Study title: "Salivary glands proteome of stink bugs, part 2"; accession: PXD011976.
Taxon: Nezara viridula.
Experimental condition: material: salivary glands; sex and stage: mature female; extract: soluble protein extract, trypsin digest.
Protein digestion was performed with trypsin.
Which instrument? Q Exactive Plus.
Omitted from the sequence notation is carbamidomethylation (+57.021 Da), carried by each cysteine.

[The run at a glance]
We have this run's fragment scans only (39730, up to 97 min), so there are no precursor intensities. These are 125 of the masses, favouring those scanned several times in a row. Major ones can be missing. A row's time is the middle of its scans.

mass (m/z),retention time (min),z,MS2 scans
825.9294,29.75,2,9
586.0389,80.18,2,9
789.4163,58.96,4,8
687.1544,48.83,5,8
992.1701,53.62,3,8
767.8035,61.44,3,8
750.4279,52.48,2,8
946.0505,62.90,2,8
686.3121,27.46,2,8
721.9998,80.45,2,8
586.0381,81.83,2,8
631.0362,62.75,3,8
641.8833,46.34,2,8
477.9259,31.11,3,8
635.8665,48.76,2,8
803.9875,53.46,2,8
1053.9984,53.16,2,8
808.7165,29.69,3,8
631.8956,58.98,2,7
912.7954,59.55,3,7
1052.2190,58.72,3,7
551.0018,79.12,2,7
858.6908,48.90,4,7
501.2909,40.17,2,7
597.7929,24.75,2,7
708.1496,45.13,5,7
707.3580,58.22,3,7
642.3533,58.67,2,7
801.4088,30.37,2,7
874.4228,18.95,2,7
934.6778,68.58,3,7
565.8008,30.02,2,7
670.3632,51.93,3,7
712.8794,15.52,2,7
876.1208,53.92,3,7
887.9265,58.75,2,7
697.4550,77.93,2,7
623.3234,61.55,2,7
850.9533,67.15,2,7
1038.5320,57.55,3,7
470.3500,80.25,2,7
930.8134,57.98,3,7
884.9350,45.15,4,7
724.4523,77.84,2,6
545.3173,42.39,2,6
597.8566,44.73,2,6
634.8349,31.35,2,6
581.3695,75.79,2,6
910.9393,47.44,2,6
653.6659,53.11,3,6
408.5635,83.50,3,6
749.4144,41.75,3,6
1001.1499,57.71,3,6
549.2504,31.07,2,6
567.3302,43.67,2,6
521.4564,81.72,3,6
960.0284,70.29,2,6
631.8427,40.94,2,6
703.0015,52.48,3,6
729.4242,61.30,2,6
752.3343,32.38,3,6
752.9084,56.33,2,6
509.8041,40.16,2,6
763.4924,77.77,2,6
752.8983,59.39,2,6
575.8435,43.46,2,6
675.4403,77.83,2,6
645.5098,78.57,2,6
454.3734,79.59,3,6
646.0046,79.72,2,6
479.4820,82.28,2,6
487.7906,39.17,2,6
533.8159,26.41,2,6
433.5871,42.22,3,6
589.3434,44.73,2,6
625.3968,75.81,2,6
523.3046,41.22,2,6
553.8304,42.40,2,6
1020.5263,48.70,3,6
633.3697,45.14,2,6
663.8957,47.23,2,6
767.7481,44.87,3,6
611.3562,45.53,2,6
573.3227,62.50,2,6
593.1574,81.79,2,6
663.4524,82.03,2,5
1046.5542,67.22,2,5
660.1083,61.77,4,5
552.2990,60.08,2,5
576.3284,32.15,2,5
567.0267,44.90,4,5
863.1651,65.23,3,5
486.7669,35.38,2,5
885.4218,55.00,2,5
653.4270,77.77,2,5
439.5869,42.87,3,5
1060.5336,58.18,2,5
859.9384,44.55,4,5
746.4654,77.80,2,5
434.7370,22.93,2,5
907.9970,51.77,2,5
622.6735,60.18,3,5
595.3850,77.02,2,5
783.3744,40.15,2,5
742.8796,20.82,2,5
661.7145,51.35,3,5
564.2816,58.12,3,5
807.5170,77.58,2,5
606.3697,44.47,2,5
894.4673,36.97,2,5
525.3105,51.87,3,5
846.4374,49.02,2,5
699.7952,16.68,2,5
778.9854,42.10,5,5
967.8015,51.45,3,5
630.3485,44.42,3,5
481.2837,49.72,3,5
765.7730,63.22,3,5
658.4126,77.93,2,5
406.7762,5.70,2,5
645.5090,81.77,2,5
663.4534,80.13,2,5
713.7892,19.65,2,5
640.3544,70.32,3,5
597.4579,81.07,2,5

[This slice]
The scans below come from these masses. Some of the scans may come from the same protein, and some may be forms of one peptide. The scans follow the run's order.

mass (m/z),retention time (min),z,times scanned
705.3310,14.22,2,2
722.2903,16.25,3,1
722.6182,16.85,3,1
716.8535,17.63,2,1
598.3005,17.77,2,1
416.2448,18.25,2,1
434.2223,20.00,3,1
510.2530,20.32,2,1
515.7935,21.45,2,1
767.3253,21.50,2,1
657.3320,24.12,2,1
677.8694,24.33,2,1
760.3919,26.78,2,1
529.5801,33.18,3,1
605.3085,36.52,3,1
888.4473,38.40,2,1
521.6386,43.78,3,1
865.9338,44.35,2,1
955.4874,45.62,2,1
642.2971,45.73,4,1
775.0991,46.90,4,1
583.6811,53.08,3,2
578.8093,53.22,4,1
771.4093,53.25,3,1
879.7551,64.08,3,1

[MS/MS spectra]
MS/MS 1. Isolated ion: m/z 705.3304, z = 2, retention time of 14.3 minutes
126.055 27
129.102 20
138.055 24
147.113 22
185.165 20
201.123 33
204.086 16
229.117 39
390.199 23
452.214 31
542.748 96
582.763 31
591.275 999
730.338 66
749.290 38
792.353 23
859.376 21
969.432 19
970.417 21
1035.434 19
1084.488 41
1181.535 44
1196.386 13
Top hit: VEPPQEPAGDNEK [99%]
Source protein: Uncharacterized protein (NEZAVI_LOCUS7982, A0A9P0MPU9)
Marked peaks:
mz,ion
129.10,y1-H2O
147.11,y1
201.12,a2
229.12,b2
390.20,y3
452.21,int EPPQ
542.75,y10²⁺
582.76,y11-NH3²⁺
591.28,y11²⁺
730.34,y7
859.38,y8
969.43,y9-H2O
970.42,y9-NH3
1084.49,y10
1181.54,y11

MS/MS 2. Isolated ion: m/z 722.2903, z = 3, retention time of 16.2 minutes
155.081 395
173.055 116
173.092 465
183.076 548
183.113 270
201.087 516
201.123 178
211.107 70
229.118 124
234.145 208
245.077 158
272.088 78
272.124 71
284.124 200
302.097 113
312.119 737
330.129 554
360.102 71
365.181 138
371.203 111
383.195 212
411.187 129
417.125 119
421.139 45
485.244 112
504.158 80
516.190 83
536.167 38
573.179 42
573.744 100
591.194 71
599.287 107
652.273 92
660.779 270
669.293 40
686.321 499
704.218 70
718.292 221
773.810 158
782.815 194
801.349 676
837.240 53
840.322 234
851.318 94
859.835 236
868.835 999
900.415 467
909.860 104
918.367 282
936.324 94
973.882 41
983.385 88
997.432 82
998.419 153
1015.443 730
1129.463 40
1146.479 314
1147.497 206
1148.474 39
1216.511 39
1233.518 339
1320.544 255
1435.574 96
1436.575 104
Top hit: EAEVGDEDSSMDVDSNNHSK [99%]
Source protein: Uncharacterized protein (NEZAVI_LOCUS7982, A0A9P0MPU9)
Marked peaks:
mz,ion
173.06,int GD
173.09,a2
183.08,b2-H2O
201.09,b2
201.12,int EV-CO
211.11,int EV-H2O
229.12,int EV
234.15,y2
245.08,int DE
272.12,int VGD
302.10,int GDE
312.12,b3-H2O
330.13,b3
360.10,int DED
371.20,y3
411.19,b4-H2O
417.13,int GDED
421.14,int DSSM
485.24,y4
573.74,y10²⁺
599.29,y5
660.78,y12²⁺
669.29,y6-NH3
686.32,y6
718.29,y13²⁺
773.81,y14-H2O²⁺
782.82,y14²⁺
801.35,y7
840.32,y15²⁺
859.84,y16-H2O²⁺
868.84,y16²⁺
900.42,y8
909.86,y17-NH3²⁺
918.37,y17²⁺
973.88,y18-H2O²⁺
997.43,y9-H2O
998.42,y9-NH3
1015.44,y9
1129.46,y10-NH3
1146.48,y10
1233.52,y11
1320.54,y12
1435.57,y13
1436.58,y13 isotope

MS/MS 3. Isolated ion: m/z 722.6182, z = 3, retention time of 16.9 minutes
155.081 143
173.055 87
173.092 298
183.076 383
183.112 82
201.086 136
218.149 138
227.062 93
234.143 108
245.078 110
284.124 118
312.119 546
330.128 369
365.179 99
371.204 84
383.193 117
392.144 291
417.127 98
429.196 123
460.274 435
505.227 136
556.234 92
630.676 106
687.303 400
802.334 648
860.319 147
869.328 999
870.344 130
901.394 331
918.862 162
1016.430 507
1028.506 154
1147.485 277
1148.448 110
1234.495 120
Relative to scan 2, this peptide measures about 0.98 Da heavier. The peaks in common include scan 2's b2, b3, y2 and y3. Shifted by that mass: scan 2's y6 to 687.30, y7 to 802.33, y8 to 901.39, y9 to 1016.43, y10 to 1147.49.
Top hit: EAEVGDEDSSMDVDSNN(deam)HSK [55%] / EAEVGDEDSSMDVDSN(deam)NHSK [45%]
These differ only in where the modification sits.
Source protein: Uncharacterized protein (NEZAVI_LOCUS7982, A0A9P0MPU9)
Marked peaks under the best match:
mz,ion
173.06,int GD
173.09,a2
183.08,b2-H2O
201.09,b2
234.14,y2
245.08,int DE
312.12,b3-H2O
330.13,b3
371.20,y3
417.13,int GDED
429.20,b4
687.30,y6
802.33,y7
860.32,y16-H2O²⁺
869.33,y16²⁺
901.39,y8
918.86,y17²⁺
1016.43,y9
1147.49,y10
1234.50,y11

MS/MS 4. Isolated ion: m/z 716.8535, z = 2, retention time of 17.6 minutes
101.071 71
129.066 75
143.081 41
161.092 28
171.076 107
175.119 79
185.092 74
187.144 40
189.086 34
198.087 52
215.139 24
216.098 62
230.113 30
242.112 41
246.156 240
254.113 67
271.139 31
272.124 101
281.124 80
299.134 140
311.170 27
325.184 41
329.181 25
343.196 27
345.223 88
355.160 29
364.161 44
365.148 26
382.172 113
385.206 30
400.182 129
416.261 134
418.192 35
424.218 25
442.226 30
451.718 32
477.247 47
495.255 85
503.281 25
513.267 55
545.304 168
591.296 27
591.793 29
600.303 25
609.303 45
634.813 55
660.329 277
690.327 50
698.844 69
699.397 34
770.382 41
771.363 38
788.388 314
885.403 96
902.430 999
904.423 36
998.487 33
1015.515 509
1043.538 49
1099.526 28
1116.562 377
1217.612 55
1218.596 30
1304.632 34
Top hit: GASTTLNQDEAVAR [99%]
Source protein: Uncharacterized protein (NEZAVI_LOCUS7982, A0A9P0MPU9)
Marked peaks:
mz,ion
101.07,a2
129.07,b2
161.09,int ST-CO
171.08,int ST-H2O
175.12,y1
187.14,int TL-CO
189.09,int ST
198.09,b3-H2O
215.14,int TL
216.10,b3
246.16,y2
299.13,b4-H2O
311.17,int TLN-H2O
329.18,int TLN
345.22,y3
400.18,b5-H2O
416.26,y4
418.19,b5
451.72,y8²⁺
513.27,b6-H2O
545.30,y5
600.30,y11-H2O²⁺
609.30,y11²⁺
660.33,y6
770.38,y7-H2O
771.36,y7-NH3
788.39,y7
885.40,y8-NH3
902.43,y8
998.49,y9-NH3
1015.52,y9
1099.53,y10-NH3
1116.56,y10
1217.61,y11
1304.63,y12

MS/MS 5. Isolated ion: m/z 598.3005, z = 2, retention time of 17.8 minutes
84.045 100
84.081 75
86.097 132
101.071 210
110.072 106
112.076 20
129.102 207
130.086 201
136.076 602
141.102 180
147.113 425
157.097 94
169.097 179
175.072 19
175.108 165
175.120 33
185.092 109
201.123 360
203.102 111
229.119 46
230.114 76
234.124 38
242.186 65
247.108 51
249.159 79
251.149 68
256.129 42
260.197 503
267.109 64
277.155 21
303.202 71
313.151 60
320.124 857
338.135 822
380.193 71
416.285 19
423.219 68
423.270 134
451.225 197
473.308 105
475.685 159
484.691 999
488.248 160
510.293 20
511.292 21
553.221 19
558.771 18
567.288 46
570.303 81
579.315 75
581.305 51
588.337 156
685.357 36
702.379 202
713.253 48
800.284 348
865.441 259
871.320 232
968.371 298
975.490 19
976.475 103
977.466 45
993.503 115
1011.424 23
Top hit: TTQYNN(deam)GIGVK [99%]
Source protein: Uncharacterized protein (NEZAVI_LOCUS7982, A0A9P0MPU9)
Marked peaks:
mz,ion
84.05,imm Q-NH3
84.08,imm K-NH3
86.10,imm L/I
101.07,imm Q
129.10,y1-H2O
130.09,y1-NH3
136.08,imm Y
147.11,y1
175.11,a2
185.09,b2-H2O
203.10,b2
303.20,y3
313.15,b3-H2O
416.29,y4
473.31,y5
588.34,y6
685.36,y7-NH3
702.38,y7
865.44,y8
976.48,y9-NH3
993.50,y9

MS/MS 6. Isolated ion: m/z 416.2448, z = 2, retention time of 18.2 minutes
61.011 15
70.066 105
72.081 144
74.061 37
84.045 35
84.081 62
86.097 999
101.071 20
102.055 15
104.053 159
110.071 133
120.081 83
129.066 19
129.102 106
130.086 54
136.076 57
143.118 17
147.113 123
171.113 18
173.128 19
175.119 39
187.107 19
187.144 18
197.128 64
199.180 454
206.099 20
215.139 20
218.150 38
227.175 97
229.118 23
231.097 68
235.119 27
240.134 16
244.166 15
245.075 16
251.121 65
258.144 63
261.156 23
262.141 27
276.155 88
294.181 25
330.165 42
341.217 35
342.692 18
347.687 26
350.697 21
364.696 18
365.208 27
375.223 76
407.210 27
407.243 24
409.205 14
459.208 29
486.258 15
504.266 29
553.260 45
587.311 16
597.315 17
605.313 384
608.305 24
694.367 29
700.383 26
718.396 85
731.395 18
Top hit: LLTEVEK [99%]
Source protein: Uncharacterized protein (NEZAVI_LOCUS7982, A0A9P0MPU9)
Marked peaks:
mz,ion
72.08,imm V
74.06,imm T
84.05,imm E-H2O
84.08,imm K-NH3
86.10,imm L/I
102.06,imm E
129.10,y1-H2O
130.09,y1-NH3
147.11,y1
187.14,int LT-CO
197.13,int LT-H2O
199.18,a2
215.14,int LT
227.18,b2
229.12,int EV
231.10,int TE
258.14,y2-H2O
276.16,y2
330.17,int TEV
350.70,y6-H2O²⁺
375.22,y3
407.24,prec-H2O²⁺
459.21,int TEVE
486.26,y4-H2O
504.27,y4
605.31,y5
700.38,y6-H2O
718.40,y6

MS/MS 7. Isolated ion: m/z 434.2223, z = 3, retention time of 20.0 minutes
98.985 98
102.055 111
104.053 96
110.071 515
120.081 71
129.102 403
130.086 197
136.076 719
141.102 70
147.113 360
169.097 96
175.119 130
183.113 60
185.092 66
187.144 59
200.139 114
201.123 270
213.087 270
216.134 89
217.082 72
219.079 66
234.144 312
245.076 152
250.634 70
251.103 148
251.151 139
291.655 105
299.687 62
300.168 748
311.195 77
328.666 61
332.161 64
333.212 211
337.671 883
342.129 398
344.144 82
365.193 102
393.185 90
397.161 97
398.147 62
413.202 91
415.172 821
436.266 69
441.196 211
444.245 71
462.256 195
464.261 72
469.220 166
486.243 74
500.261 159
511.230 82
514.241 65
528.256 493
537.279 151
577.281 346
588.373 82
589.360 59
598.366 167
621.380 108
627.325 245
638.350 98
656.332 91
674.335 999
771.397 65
Top hit: YNHLVPDEVSK [99%]
Source protein: Uncharacterized protein (NEZAVI_LOCUS7982, A0A9P0MPU9)
Marked peaks:
mz,ion
102.06,imm E
110.07,imm H
129.10,y1-H2O
130.09,y1-NH3
136.08,imm Y
147.11,y1
185.09,int PD-CO
213.09,int PD
216.13,y2-H2O
217.08,int DE-CO
234.14,y2
245.08,int DE
251.15,int HL
328.67,y6-H2O²⁺
333.21,y3
337.67,y6²⁺
342.13,int PDE
344.14,int DEV
365.19,int NHL
397.16,b3-H2O
398.15,b3-NH3
415.17,b3
441.20,int VPDE
444.25,y4-H2O
462.26,y4
464.26,int NHLV
500.26,a4
511.23,b4-NH3
528.26,b4
577.28,y5
627.33,b5
674.34,y6

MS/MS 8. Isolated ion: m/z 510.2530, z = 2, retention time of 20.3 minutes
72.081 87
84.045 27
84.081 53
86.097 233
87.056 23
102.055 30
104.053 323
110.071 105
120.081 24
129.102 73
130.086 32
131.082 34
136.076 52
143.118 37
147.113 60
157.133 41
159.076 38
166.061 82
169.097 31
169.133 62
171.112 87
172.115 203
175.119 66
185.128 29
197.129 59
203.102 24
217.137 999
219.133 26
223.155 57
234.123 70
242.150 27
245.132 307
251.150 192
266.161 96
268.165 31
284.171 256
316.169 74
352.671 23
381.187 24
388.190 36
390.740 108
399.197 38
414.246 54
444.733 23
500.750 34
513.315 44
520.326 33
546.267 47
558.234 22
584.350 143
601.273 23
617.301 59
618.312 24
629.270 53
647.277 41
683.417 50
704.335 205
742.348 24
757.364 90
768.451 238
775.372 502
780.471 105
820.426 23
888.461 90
Top hit: MLASAFDHK [99%]
Source protein: Uncharacterized protein (NEZAVI_LOCUS7982, A0A9P0MPU9)
Marked peaks:
mz,ion
84.08,imm K-NH3
86.10,imm L/I
104.05,imm M
110.07,imm H
120.08,imm F
129.10,y1-H2O
130.09,y1-NH3
131.08,int AS-CO
147.11,y1
157.13,int LA-CO
159.08,int AS
185.13,int LA
217.14,a2
245.13,b2
266.16,y2-H2O
284.17,y2
316.17,b3
352.67,y6²⁺
381.19,y3-H2O
388.19,y7²⁺
399.20,y3
444.73,y8²⁺
546.27,y4
617.30,y5
704.34,y6
757.36,y7-H2O
775.37,y7
888.46,y8

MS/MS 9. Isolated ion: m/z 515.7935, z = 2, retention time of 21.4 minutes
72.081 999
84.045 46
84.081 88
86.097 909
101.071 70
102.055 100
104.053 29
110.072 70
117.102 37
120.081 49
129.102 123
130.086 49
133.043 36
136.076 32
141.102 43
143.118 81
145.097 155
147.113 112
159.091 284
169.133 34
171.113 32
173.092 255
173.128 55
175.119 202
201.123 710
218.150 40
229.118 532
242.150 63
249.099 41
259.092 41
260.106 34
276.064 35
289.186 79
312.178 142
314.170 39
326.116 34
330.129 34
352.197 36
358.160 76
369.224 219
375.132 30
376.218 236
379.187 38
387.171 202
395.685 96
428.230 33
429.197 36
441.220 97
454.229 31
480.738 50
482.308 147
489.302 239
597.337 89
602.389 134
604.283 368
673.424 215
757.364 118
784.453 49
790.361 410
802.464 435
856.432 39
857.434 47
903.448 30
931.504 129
Top hit: VEEAIISAAK [99%]
Source protein: Uncharacterized protein (NEZAVI_LOCUS7982, A0A9P0MPU9)
Marked peaks:
mz,ion
72.08,imm V
84.05,imm E-H2O
84.08,imm K-NH3
86.10,imm L/I
102.06,imm E
129.10,y1-H2O
130.09,y1-NH3
147.11,y1
201.12,a2
218.15,y2
229.12,b2
259.09,int EE
289.19,y3
314.17,int EAI
330.13,int EEA
358.16,b3
376.22,y4
429.20,b4
489.30,y5
602.39,y6
673.42,y7
784.45,y8-H2O
802.46,y8
931.50,y9
Apparently also in the isolation window: TAVCDIPPR (2+), giving b2 173.09, y1 175.12, y3 369.22, y4 482.31, y5 597.34, y6 757.36, y7 856.43

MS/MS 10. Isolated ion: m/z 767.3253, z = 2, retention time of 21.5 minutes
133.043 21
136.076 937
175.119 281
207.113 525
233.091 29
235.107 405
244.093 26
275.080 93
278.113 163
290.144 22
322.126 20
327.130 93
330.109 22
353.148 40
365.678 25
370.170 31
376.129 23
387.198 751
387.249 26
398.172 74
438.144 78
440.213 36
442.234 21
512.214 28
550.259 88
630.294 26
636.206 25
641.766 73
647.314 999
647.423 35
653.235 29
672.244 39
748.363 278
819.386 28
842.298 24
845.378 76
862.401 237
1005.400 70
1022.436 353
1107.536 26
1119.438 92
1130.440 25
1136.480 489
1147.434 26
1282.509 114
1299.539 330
Top hit: AYYNCNTPYPDR [99%]
Source protein: Uncharacterized protein (NEZAVI_LOCUS7982, A0A9P0MPU9)
Marked peaks:
mz,ion
133.04,imm C(cam)
136.08,imm Y
175.12,y1
207.11,a2
235.11,b2
275.08,int NC
278.11,int YN
290.14,y2
365.68,y6-H2O²⁺
376.13,int CNT
387.20,y3
398.17,b3
438.14,int YNC
512.21,b4
550.26,y4
630.29,y5-NH3
641.77,y10-NH3²⁺
647.31,y5
672.24,b5
748.36,y6
845.38,y7-NH3
862.40,y7
1005.40,y8-NH3
1022.44,y8
1136.48,y9
1282.51,y10-NH3
1299.54,y10

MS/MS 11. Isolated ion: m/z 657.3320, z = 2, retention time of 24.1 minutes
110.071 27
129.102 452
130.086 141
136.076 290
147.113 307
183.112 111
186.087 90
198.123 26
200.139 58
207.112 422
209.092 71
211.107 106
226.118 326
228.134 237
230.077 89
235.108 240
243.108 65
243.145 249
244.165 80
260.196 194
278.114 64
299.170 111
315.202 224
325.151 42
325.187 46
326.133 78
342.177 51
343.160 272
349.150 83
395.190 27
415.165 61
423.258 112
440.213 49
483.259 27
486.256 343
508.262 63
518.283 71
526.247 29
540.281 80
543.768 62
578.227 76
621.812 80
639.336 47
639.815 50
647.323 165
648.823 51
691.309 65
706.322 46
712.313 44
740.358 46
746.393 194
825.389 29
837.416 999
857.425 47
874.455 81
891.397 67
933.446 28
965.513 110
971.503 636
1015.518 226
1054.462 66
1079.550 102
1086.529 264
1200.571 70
Top hit: LNDPQVEEELK [99%]
Source protein: Uncharacterized protein (NEZAVI_LOCUS7982, A0A9P0MPU9)
Marked peaks:
mz,ion
129.10,y1-H2O
130.09,y1-NH3
147.11,y1
200.14,a2
211.11,b2-NH3
228.13,b2
260.20,y2
325.15,b3-H2O
325.19,int PQV
326.13,b3-NH3
343.16,b3
440.21,b4
486.26,y8²⁺
518.28,y4
543.77,y9²⁺
647.32,y5
648.82,prec-NH3²⁺
712.31,int PQVEEE
746.39,y6
857.43,y7-NH3
874.46,y7
971.50,y8
1054.46,b9
1086.53,y9
1200.57,y10

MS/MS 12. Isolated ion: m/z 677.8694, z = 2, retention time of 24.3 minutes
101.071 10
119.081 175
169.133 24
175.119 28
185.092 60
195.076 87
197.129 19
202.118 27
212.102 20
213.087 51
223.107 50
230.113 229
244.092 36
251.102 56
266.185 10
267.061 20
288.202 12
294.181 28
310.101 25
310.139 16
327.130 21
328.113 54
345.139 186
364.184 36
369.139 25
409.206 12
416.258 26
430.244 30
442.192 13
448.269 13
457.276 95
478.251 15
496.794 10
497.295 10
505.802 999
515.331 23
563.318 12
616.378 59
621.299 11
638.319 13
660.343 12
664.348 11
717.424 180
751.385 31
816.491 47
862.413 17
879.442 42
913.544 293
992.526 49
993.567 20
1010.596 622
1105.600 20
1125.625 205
Top hit: TQDPPVTTVQIR [99%]
Source protein: Uncharacterized protein (NEZAVI_LOCUS7982, A0A9P0MPU9)
Marked peaks:
mz,ion
101.07,imm Q
169.13,int PV-CO
175.12,y1
197.13,int PV
202.12,a2
212.10,b2-H2O
213.09,b2-NH3
230.11,b2
244.09,int QD
288.20,y2
294.18,int PPV
310.14,int DPP
327.13,b3-H2O
328.11,b3-NH3
345.14,b3
409.21,int DPPV
416.26,y3
442.19,b4
448.27,y8-H2O²⁺
457.28,y8²⁺
496.79,y9-H2O²⁺
497.30,y9-H2O²⁺ isotope
505.80,y9²⁺
515.33,y4
563.32,y10²⁺
616.38,y5
638.32,b6
717.42,y6
816.49,y7
913.54,y8
993.57,y9-NH3
1010.60,y9
1125.63,y10

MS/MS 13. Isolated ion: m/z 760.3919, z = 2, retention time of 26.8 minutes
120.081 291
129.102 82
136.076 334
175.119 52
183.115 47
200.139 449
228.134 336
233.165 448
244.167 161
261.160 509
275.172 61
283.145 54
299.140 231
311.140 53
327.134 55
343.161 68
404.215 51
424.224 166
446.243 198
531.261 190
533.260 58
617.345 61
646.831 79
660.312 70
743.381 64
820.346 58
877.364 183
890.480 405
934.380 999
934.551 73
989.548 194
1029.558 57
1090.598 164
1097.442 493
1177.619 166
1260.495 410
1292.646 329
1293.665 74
Top hit: NLDSTVSSVMNKPK [99%]
Source protein: Uncharacterized protein (NEZAVI_LOCUS7982, A0A9P0MPU9)
Marked peaks:
mz,ion
129.10,y1-H2O
200.14,a2
228.13,b2
244.17,y2
343.16,b3
617.35,y5
646.83,y12²⁺
890.48,y8
989.55,y9
1090.60,y10
1177.62,y11
1292.65,y12

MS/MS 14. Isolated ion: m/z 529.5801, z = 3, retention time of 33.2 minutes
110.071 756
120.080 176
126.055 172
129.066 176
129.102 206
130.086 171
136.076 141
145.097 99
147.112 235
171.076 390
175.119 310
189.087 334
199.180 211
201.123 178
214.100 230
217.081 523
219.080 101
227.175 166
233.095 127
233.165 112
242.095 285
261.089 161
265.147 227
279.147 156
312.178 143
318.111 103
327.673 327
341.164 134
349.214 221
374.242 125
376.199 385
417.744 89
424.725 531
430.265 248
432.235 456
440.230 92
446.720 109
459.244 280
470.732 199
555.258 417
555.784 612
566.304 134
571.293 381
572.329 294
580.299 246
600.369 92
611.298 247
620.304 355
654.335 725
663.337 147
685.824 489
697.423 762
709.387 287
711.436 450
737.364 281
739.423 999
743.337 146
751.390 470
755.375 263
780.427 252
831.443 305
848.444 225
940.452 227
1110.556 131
Top hit: TDMEGLCAHLFHR [99%]
Source protein: Uncharacterized protein (NEZAVI_LOCUS7982, A0A9P0MPU9)
Marked peaks:
mz,ion
110.07,imm H
120.08,imm F
175.12,y1
189.09,a2
217.08,b2
312.18,y2
318.11,int MEG
459.24,y3
470.73,y7²⁺
555.78,y9²⁺
572.33,y4
611.30,y10-H2O²⁺
620.30,y10²⁺
685.82,y11²⁺
709.39,y5
743.34,y12²⁺
780.43,y6
940.45,y7
1110.56,y9
Apparently also in the isolation window: RFQPPLPPPPPMGR (3+), giving b3 432.24, y6 654.34, b6 739.42, y7 751.39, y8 848.44

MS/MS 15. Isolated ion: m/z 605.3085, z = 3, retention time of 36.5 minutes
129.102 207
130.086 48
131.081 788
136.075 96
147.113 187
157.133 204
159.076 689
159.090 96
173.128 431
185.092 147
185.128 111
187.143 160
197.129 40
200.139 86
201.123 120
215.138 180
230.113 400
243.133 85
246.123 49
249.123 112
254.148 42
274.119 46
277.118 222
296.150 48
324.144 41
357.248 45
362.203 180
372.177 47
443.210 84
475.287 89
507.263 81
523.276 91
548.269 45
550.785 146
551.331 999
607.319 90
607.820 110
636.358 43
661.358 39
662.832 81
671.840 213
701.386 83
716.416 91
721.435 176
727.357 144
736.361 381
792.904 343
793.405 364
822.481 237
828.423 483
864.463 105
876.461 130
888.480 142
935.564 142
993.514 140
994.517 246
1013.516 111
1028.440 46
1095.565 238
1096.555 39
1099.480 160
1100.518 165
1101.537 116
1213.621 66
Top hit: SAALEELSHCIQLSQK [99%]
Source protein: Uncharacterized protein (NEZAVI_LOCUS7982, A0A9P0MPU9)
Marked peaks:
mz,ion
129.10,y1-H2O
130.09,y1-NH3
131.08,a2
147.11,y1
157.13,int AL-CO
159.08,b2
173.13,int LS-CO
185.13,int AL
201.12,int LS
215.14,int LE-CO
230.11,b3
243.13,int LE
274.12,int CI
362.20,y3
372.18,int LEE
443.21,int ALEE
475.29,y4
507.26,y8²⁺
607.32,y10²⁺
607.82,y10²⁺ isotope
662.83,y11-H2O²⁺
671.84,y11²⁺
727.36,y12-H2O²⁺
736.36,y12²⁺
792.90,y13²⁺
793.41,y13²⁺ isotope
828.42,y14²⁺
876.46,y7
1013.52,y8

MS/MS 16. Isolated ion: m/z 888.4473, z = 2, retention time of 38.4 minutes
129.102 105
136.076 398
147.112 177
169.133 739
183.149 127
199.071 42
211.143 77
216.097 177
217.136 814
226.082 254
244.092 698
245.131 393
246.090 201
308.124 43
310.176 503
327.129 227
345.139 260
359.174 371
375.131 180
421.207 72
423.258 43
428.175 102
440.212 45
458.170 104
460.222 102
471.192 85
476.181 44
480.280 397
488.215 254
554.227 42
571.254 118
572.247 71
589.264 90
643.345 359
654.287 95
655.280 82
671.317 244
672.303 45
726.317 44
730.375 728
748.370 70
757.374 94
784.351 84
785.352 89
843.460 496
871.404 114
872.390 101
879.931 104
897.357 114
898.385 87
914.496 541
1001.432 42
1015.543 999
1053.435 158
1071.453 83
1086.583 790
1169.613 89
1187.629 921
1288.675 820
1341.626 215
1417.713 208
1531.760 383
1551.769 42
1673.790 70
Top hit: LMNETTATALSYGIYK [99%]
Source protein: Uncharacterized protein (NEZAVI_LOCUS7982, A0A9P0MPU9)
Marked peaks:
mz,ion
129.10,y1-H2O
136.08,imm Y
147.11,y1
216.10,int NE-CO
217.14,a2
226.08,int NE-H2O
244.09,int NE
245.13,b2
246.09,int MN
308.12,int SYG
310.18,y2
327.13,int NET-H2O
345.14,int NET
359.17,b3
375.13,int MNE
421.21,int LSYG
423.26,y3
460.22,a4
471.19,b4-NH3
476.18,int MNET
480.28,y4
488.22,b4
571.25,b5-H2O
589.26,b5
643.35,y5
672.30,b6-H2O
730.38,y6
757.37,y14-H2O²⁺
843.46,y7
879.93,prec-NH3²⁺
914.50,y8
1015.54,y9
1086.58,y10
1169.61,y11-H2O
1187.63,y11
1288.68,y12
1417.71,y13
1531.76,y14

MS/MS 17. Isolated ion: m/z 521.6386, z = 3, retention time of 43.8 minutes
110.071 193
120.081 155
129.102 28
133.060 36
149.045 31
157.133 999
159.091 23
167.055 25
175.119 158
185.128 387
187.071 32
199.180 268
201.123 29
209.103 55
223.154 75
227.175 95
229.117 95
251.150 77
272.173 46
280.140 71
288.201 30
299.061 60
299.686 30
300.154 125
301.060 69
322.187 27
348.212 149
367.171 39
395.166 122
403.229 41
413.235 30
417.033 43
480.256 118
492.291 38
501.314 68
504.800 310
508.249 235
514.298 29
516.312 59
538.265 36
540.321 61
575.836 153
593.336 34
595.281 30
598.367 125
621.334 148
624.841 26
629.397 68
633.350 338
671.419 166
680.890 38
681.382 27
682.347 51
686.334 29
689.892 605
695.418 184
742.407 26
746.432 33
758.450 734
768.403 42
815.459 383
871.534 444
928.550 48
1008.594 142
Top hit: ALLDAAHISGLNVLR [99%]
Source protein: Uncharacterized protein (NEZAVI_LOCUS7982, A0A9P0MPU9)
Marked peaks:
mz,ion
110.07,imm H
157.13,a2
175.12,y1
185.13,b2
187.07,int DA
201.12,int IS
209.10,int AH
223.15,int HI-CO
229.12,int LD
251.15,int HI
280.14,int AAH
288.20,y2
300.15,int LDA
322.19,int AHI
395.17,int DAAH
403.23,b8²⁺
413.24,b4
501.31,y4
504.80,y9²⁺
540.32,y10²⁺
575.84,y11²⁺
624.84,y12-NH3²⁺
633.35,y12²⁺
671.42,y6
680.89,y13-H2O²⁺
681.38,y13-NH3²⁺
689.89,y13²⁺
746.43,y14²⁺
758.45,y7
871.53,y8
1008.59,y9
Apparently also in the isolation window: LLGELLLDR (2+), giving b2 227.18, y4 516.31, y5 629.40, y7 815.46, y8 928.55

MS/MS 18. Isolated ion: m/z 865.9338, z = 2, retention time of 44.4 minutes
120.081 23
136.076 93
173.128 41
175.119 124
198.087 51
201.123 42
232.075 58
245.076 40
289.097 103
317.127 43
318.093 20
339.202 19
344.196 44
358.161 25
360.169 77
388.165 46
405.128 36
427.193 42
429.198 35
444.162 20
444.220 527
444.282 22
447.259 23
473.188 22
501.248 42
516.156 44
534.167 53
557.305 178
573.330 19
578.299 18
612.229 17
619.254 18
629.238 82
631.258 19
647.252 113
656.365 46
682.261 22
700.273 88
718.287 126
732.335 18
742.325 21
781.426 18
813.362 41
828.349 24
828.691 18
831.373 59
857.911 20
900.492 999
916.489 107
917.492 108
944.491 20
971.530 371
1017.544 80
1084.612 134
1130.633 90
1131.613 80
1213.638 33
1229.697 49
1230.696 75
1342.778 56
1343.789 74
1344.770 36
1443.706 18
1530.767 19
Top hit: ISSDDELAPFVIPGDR [99%]
Source protein: Uncharacterized protein (NEZAVI_LOCUS7982, A0A9P0MPU9)
Marked peaks:
mz,ion
120.08,imm F
173.13,a2
175.12,y1
201.12,b2
245.08,int DE
318.09,int SDD
344.20,int PFV
358.16,int DEL
405.13,int SSDD
427.19,y4-NH3
429.20,int DELA
444.22,y4
473.19,int DDEL
557.31,y5
619.25,a6
629.24,b6-H2O
647.25,b6
742.33,b7-H2O
813.36,b8-H2O
831.37,b8
900.49,y8
971.53,y9
1084.61,y10
1443.71,y13

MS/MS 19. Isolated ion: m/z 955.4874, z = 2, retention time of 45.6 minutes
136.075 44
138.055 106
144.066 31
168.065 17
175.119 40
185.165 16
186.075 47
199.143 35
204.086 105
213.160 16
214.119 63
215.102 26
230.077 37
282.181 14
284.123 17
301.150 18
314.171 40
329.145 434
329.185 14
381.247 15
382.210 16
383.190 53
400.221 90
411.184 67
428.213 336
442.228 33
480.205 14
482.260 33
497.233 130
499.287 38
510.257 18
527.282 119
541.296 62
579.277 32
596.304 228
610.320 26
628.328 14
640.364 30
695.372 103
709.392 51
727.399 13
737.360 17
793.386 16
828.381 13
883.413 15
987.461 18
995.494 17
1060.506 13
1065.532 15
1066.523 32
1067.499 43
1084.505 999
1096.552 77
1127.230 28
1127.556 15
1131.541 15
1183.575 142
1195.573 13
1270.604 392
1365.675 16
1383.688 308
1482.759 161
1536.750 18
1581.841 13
Top hit: VNDVVISVPSYFTNAER [99%]
Source protein: Uncharacterized protein (NEZAVI_LOCUS7982, A0A9P0MPU9)
Marked peaks:
mz,ion
136.08,imm Y
175.12,y1
185.17,int VI-CO
199.14,int VV
213.16,int VI
214.12,b2
215.10,int DV
230.08,int ND
301.15,a3
314.17,int DVV
329.15,b3
400.22,a4
411.18,b4-NH3
428.21,b4
499.29,a5
510.26,b5-NH3
527.28,b5
640.36,b6
709.39,b7-H2O
727.40,b7
737.36,y6
987.46,y8
1084.51,y9
1183.58,y10
1270.60,y11
1365.68,y12-H2O
1383.69,y12
1482.76,y13

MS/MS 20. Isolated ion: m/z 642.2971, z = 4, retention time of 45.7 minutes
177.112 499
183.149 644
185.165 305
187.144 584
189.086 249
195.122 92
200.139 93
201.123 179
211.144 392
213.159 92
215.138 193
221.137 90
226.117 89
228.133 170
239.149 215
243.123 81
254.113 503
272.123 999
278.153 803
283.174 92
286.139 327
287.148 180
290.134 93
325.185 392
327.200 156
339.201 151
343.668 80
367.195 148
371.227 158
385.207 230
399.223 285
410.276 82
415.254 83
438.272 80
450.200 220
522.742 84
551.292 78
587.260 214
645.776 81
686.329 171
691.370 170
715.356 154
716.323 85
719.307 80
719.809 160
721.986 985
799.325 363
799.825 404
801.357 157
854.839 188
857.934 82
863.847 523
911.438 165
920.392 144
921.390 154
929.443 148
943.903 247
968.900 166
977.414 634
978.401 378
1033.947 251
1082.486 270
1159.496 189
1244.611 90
Top hit: STTLPLNIECFMDDKDVHGDMK [99%]
Source protein: Uncharacterized protein (NEZAVI_LOCUS7982, A0A9P0MPU9)
Marked peaks:
mz,ion
183.15,int LP-CO
187.14,int TL-CO
189.09,b2
200.14,int LN-CO
211.14,int LP
215.14,int TL
228.13,int LN
272.12,b3-H2O
278.15,y2
290.13,b3
325.19,int PLN
343.67,y6²⁺
385.21,b4-H2O
438.27,int LPLN
450.20,y4
522.74,y9²⁺
587.26,y5
645.78,y11²⁺
686.33,y6
719.31,y12²⁺
721.99,y18³⁺
799.33,y13²⁺
799.83,y13²⁺ isotope
801.36,y7
854.84,y14-H2O²⁺
863.85,y14²⁺
911.44,y8-H2O
920.39,y15²⁺
929.44,y8
968.90,y16-NH3²⁺
977.41,y16²⁺
1033.95,y17²⁺
1082.49,y18²⁺
1159.50,y10

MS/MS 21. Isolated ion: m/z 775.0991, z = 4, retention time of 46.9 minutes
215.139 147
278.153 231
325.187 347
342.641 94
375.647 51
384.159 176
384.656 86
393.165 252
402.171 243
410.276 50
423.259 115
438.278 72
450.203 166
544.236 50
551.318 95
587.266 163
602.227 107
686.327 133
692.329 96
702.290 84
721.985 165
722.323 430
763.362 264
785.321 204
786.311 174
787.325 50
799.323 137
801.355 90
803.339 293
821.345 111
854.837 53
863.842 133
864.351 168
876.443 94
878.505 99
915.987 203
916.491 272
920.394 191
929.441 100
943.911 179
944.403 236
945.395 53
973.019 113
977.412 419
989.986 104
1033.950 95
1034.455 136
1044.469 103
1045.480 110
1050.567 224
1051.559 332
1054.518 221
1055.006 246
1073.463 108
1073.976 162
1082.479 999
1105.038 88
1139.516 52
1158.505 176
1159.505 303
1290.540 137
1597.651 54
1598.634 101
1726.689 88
Against scan 20, this peptide measures about 531.21 Da heavier. Recurring here: that scan's y10, y13²⁺, y14²⁺, y15²⁺, y16²⁺, y17²⁺, y18²⁺ and y18³⁺. Shifted by that mass: scan 20's b3 to 821.35 (b8 here).
Top hit: QMSANSTTLPLNIECFMDDKDVHGDMK [99%]
Source protein: Uncharacterized protein (NEZAVI_LOCUS7982, A0A9P0MPU9)
Marked peaks:
mz,ion
215.14,int TL
278.15,y2
325.19,int PLN
450.20,y4
587.27,y5
602.23,b6-NH3
686.33,y6
702.29,b7-H2O
721.99,y18³⁺
799.32,y13²⁺
801.36,y7
803.34,b8-H2O
821.35,b8
854.84,y14-H2O²⁺
863.84,y14²⁺
864.35,y14²⁺ isotope
920.39,y15²⁺
929.44,y8
977.41,y16²⁺
1033.95,y17²⁺
1034.46,y17²⁺ isotope
1044.47,y9
1045.48,y9 isotope
1073.46,y18-H2O²⁺
1073.98,y18-NH3²⁺
1082.48,y18²⁺
1159.51,y10
1290.54,y11
1597.65,y13
1726.69,y14

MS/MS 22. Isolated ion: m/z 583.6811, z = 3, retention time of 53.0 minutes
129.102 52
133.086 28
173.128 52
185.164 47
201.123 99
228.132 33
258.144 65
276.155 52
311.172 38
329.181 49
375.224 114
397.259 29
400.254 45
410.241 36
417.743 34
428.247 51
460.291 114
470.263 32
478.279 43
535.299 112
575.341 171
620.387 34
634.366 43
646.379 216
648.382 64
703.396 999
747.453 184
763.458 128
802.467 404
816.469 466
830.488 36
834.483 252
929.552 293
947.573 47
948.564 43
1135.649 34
Top hit: INLHGIVSIVGASLVEK [99%]
Source protein: Uncharacterized protein (NEZAVI_LOCUS7982, A0A9P0MPU9)
Marked peaks:
mz,ion
129.10,y1-H2O
173.13,int SI-CO
201.12,int SI
228.13,b2
258.14,y2-H2O
276.16,y2
329.18,int GASL
375.22,y3
417.74,b8²⁺
478.28,b4
535.30,b5
575.34,y5
620.39,a6
646.38,y6
648.38,b6
703.40,y7
747.45,b7
802.47,y8
816.47,b8-H2O
834.48,b8
929.55,b9-H2O
947.57,b9

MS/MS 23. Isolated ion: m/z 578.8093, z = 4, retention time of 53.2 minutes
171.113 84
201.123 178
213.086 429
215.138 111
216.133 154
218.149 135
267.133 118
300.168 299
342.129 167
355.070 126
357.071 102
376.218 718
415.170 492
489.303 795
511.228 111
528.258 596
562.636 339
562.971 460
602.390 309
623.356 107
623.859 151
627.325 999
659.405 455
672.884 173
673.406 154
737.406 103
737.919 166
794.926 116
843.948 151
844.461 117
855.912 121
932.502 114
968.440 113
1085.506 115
Compared with scan 7, the neutral mass is about 1011.56 Da heavier. Shared peaks include that scan's b3, b4 and b5.
Top hit: YNHLVPDEVSKVEEAIISAAK [99%]
Source protein: Uncharacterized protein (NEZAVI_LOCUS7982, A0A9P0MPU9)
Marked peaks:
mz,ion
201.12,y2-NH3
213.09,int PD
216.13,int SK
218.15,y2
342.13,int PDE
376.22,y4
415.17,b3
489.30,y5
511.23,b4-NH3
528.26,b4
562.64,y16³⁺
562.97,y16³⁺ isotope
602.39,y6
623.36,y12²⁺
623.86,y12²⁺ isotope
627.33,b5
672.88,y13²⁺
737.41,y14²⁺
794.93,y15²⁺
855.91,b15²⁺
968.44,b8

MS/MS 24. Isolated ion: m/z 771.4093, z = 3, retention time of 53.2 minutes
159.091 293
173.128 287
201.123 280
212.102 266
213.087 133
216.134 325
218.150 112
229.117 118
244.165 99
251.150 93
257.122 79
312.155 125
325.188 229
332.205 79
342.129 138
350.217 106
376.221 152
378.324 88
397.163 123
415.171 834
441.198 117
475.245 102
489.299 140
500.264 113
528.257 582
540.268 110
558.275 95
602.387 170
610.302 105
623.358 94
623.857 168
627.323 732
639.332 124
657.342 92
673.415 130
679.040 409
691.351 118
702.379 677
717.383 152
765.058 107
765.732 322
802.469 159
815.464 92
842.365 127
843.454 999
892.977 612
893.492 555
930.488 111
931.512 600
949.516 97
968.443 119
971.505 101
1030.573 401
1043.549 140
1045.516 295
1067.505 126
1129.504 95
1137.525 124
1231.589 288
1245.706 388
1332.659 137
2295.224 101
Same neutral mass as scan 23, at another charge and at about the same time. Recurring here: scan 23's b4, b5, b8, y2, y4, y5, y6 and y12²⁺.
Top hit: YNHLVPDEVSKVEEAIISAAK [99%]
Source protein: Uncharacterized protein (NEZAVI_LOCUS7982, A0A9P0MPU9)
Marked peaks:
mz,ion
201.12,y2-NH3
213.09,int PD
216.13,int SK
218.15,y2
229.12,int EV
251.15,int HL
312.16,int VPD
342.13,int PDE
350.22,int HLV
376.22,y4
397.16,b3-H2O
415.17,b3
441.20,int VPDE
489.30,y5
500.26,a4
528.26,b4
602.39,y6
610.30,b5-NH3
623.36,y12²⁺
627.32,b5
673.42,y7
679.04,y19³⁺
691.35,b12²⁺
765.73,prec-NH3³⁺
802.47,y8
843.45,y16²⁺
892.98,y17²⁺
931.51,y9
949.52,y18²⁺
968.44,b8
1030.57,y10
1067.51,b9
1137.53,b10-NH3
1245.71,y12
Apparently also in the isolation window: ETVVEVPNITWDDIGGLDNVK (3+), giving b5 558.28, b6 657.34, y7 702.38, y8 815.46, y9 930.49, y10 1045.52, y11 1231.59

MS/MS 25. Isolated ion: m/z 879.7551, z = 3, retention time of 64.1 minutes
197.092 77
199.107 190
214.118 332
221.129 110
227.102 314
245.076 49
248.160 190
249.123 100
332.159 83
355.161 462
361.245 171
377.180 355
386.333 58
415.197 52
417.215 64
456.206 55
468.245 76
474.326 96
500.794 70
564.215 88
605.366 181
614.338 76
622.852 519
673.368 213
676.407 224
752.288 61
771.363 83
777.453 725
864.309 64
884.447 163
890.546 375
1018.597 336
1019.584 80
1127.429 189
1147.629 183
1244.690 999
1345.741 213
Top hit: VNYMDEEYTFTPEQITAMLLTK [99%]
Source protein: Uncharacterized protein (NEZAVI_LOCUS7982, A0A9P0MPU9)
Marked peaks:
mz,ion
197.09,b2-NH3
199.11,int TP
214.12,b2
221.13,int TF-CO
227.10,int PE
245.08,int DE
248.16,y2
249.12,int TF
355.16,int PEQ
361.25,y3
377.18,b3
417.22,int ITAM
456.21,int TPEQ
468.25,int PEQI
474.33,y4
500.79,y9-H2O²⁺
605.37,y5
614.34,y11-NH3²⁺
622.85,y11²⁺
673.37,y12²⁺
676.41,y6
752.29,b6
777.45,y7
864.31,b7-NH3
890.55,y8
1018.60,y9
1127.43,b9-H2O
1147.63,y10
1244.69,y11
1345.74,y12

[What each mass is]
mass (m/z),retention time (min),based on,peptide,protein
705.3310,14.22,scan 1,VEPPQEPAGDNEK,Uncharacterized protein (A0A9P0MPU9)
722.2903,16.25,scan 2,EAEVGDEDSSMDVDSNNHSK,Uncharacterized protein (A0A9P0MPU9)
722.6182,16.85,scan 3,EAEVGDEDSSMDVDSNN(deam)HSK (site uncertain),Uncharacterized protein (A0A9P0MPU9)
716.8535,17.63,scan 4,GASTTLNQDEAVAR,Uncharacterized protein (A0A9P0MPU9)
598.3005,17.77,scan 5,TTQYNN(deam)GIGVK,Uncharacterized protein (A0A9P0MPU9)
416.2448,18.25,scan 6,LLTEVEK,Uncharacterized protein (A0A9P0MPU9)
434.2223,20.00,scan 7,YNHLVPDEVSK,Uncharacterized protein (A0A9P0MPU9)
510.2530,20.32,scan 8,MLASAFDHK,Uncharacterized protein (A0A9P0MPU9)
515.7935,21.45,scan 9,VEEAIISAAK,Uncharacterized protein (A0A9P0MPU9)
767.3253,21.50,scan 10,AYYNCNTPYPDR,Uncharacterized protein (A0A9P0MPU9)
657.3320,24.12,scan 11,LNDPQVEEELK,Uncharacterized protein (A0A9P0MPU9)
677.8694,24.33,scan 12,TQDPPVTTVQIR,Uncharacterized protein (A0A9P0MPU9)
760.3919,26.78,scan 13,NLDSTVSSVMNKPK,Uncharacterized protein (A0A9P0MPU9)
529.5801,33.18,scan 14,TDMEGLCAHLFHR,Uncharacterized protein (A0A9P0MPU9)
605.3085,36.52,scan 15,SAALEELSHCIQLSQK,Uncharacterized protein (A0A9P0MPU9)
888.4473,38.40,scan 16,LMNETTATALSYGIYK,Uncharacterized protein (A0A9P0MPU9)
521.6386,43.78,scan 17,ALLDAAHISGLNVLR,Uncharacterized protein (A0A9P0MPU9)
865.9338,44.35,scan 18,ISSDDELAPFVIPGDR,Uncharacterized protein (A0A9P0MPU9)
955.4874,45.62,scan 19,VNDVVISVPSYFTNAER,Uncharacterized protein (A0A9P0MPU9)
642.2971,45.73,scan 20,STTLPLNIECFMDDKDVHGDMK,Uncharacterized protein (A0A9P0MPU9)
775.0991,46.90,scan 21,QMSANSTTLPLNIECFMDDKDVHGDMK,Uncharacterized protein (A0A9P0MPU9)
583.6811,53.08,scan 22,INLHGIVSIVGASLVEK,Uncharacterized protein (A0A9P0MPU9)
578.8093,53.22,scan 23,YNHLVPDEVSKVEEAIISAAK,Uncharacterized protein (A0A9P0MPU9)
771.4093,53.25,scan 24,YNHLVPDEVSKVEEAIISAAK,Uncharacterized protein (A0A9P0MPU9)
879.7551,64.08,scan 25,VNYMDEEYTFTPEQITAMLLTK,Uncharacterized protein (A0A9P0MPU9)

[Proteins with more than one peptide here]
- Scans 1, 2, 3, 4, 5, 6, 7, 8, 9, 10, 11, 12, 13, 14, 15, 16, 17, 18, 19, 20, 21, 22, 23, 24 and 25: 23 peptides of Uncharacterized protein (NEZAVI_LOCUS7982, A0A9P0MPU9). These scans cover residues 78-88, 94-126, 139-155, 157-187, 224-232, 268-274, 278-304, 306-318, 363-376, 445-456, 483-499, 501-520, 613-628, 679-694, 706-726, 741-752, 757-770 and 773-785 of its 817 residues.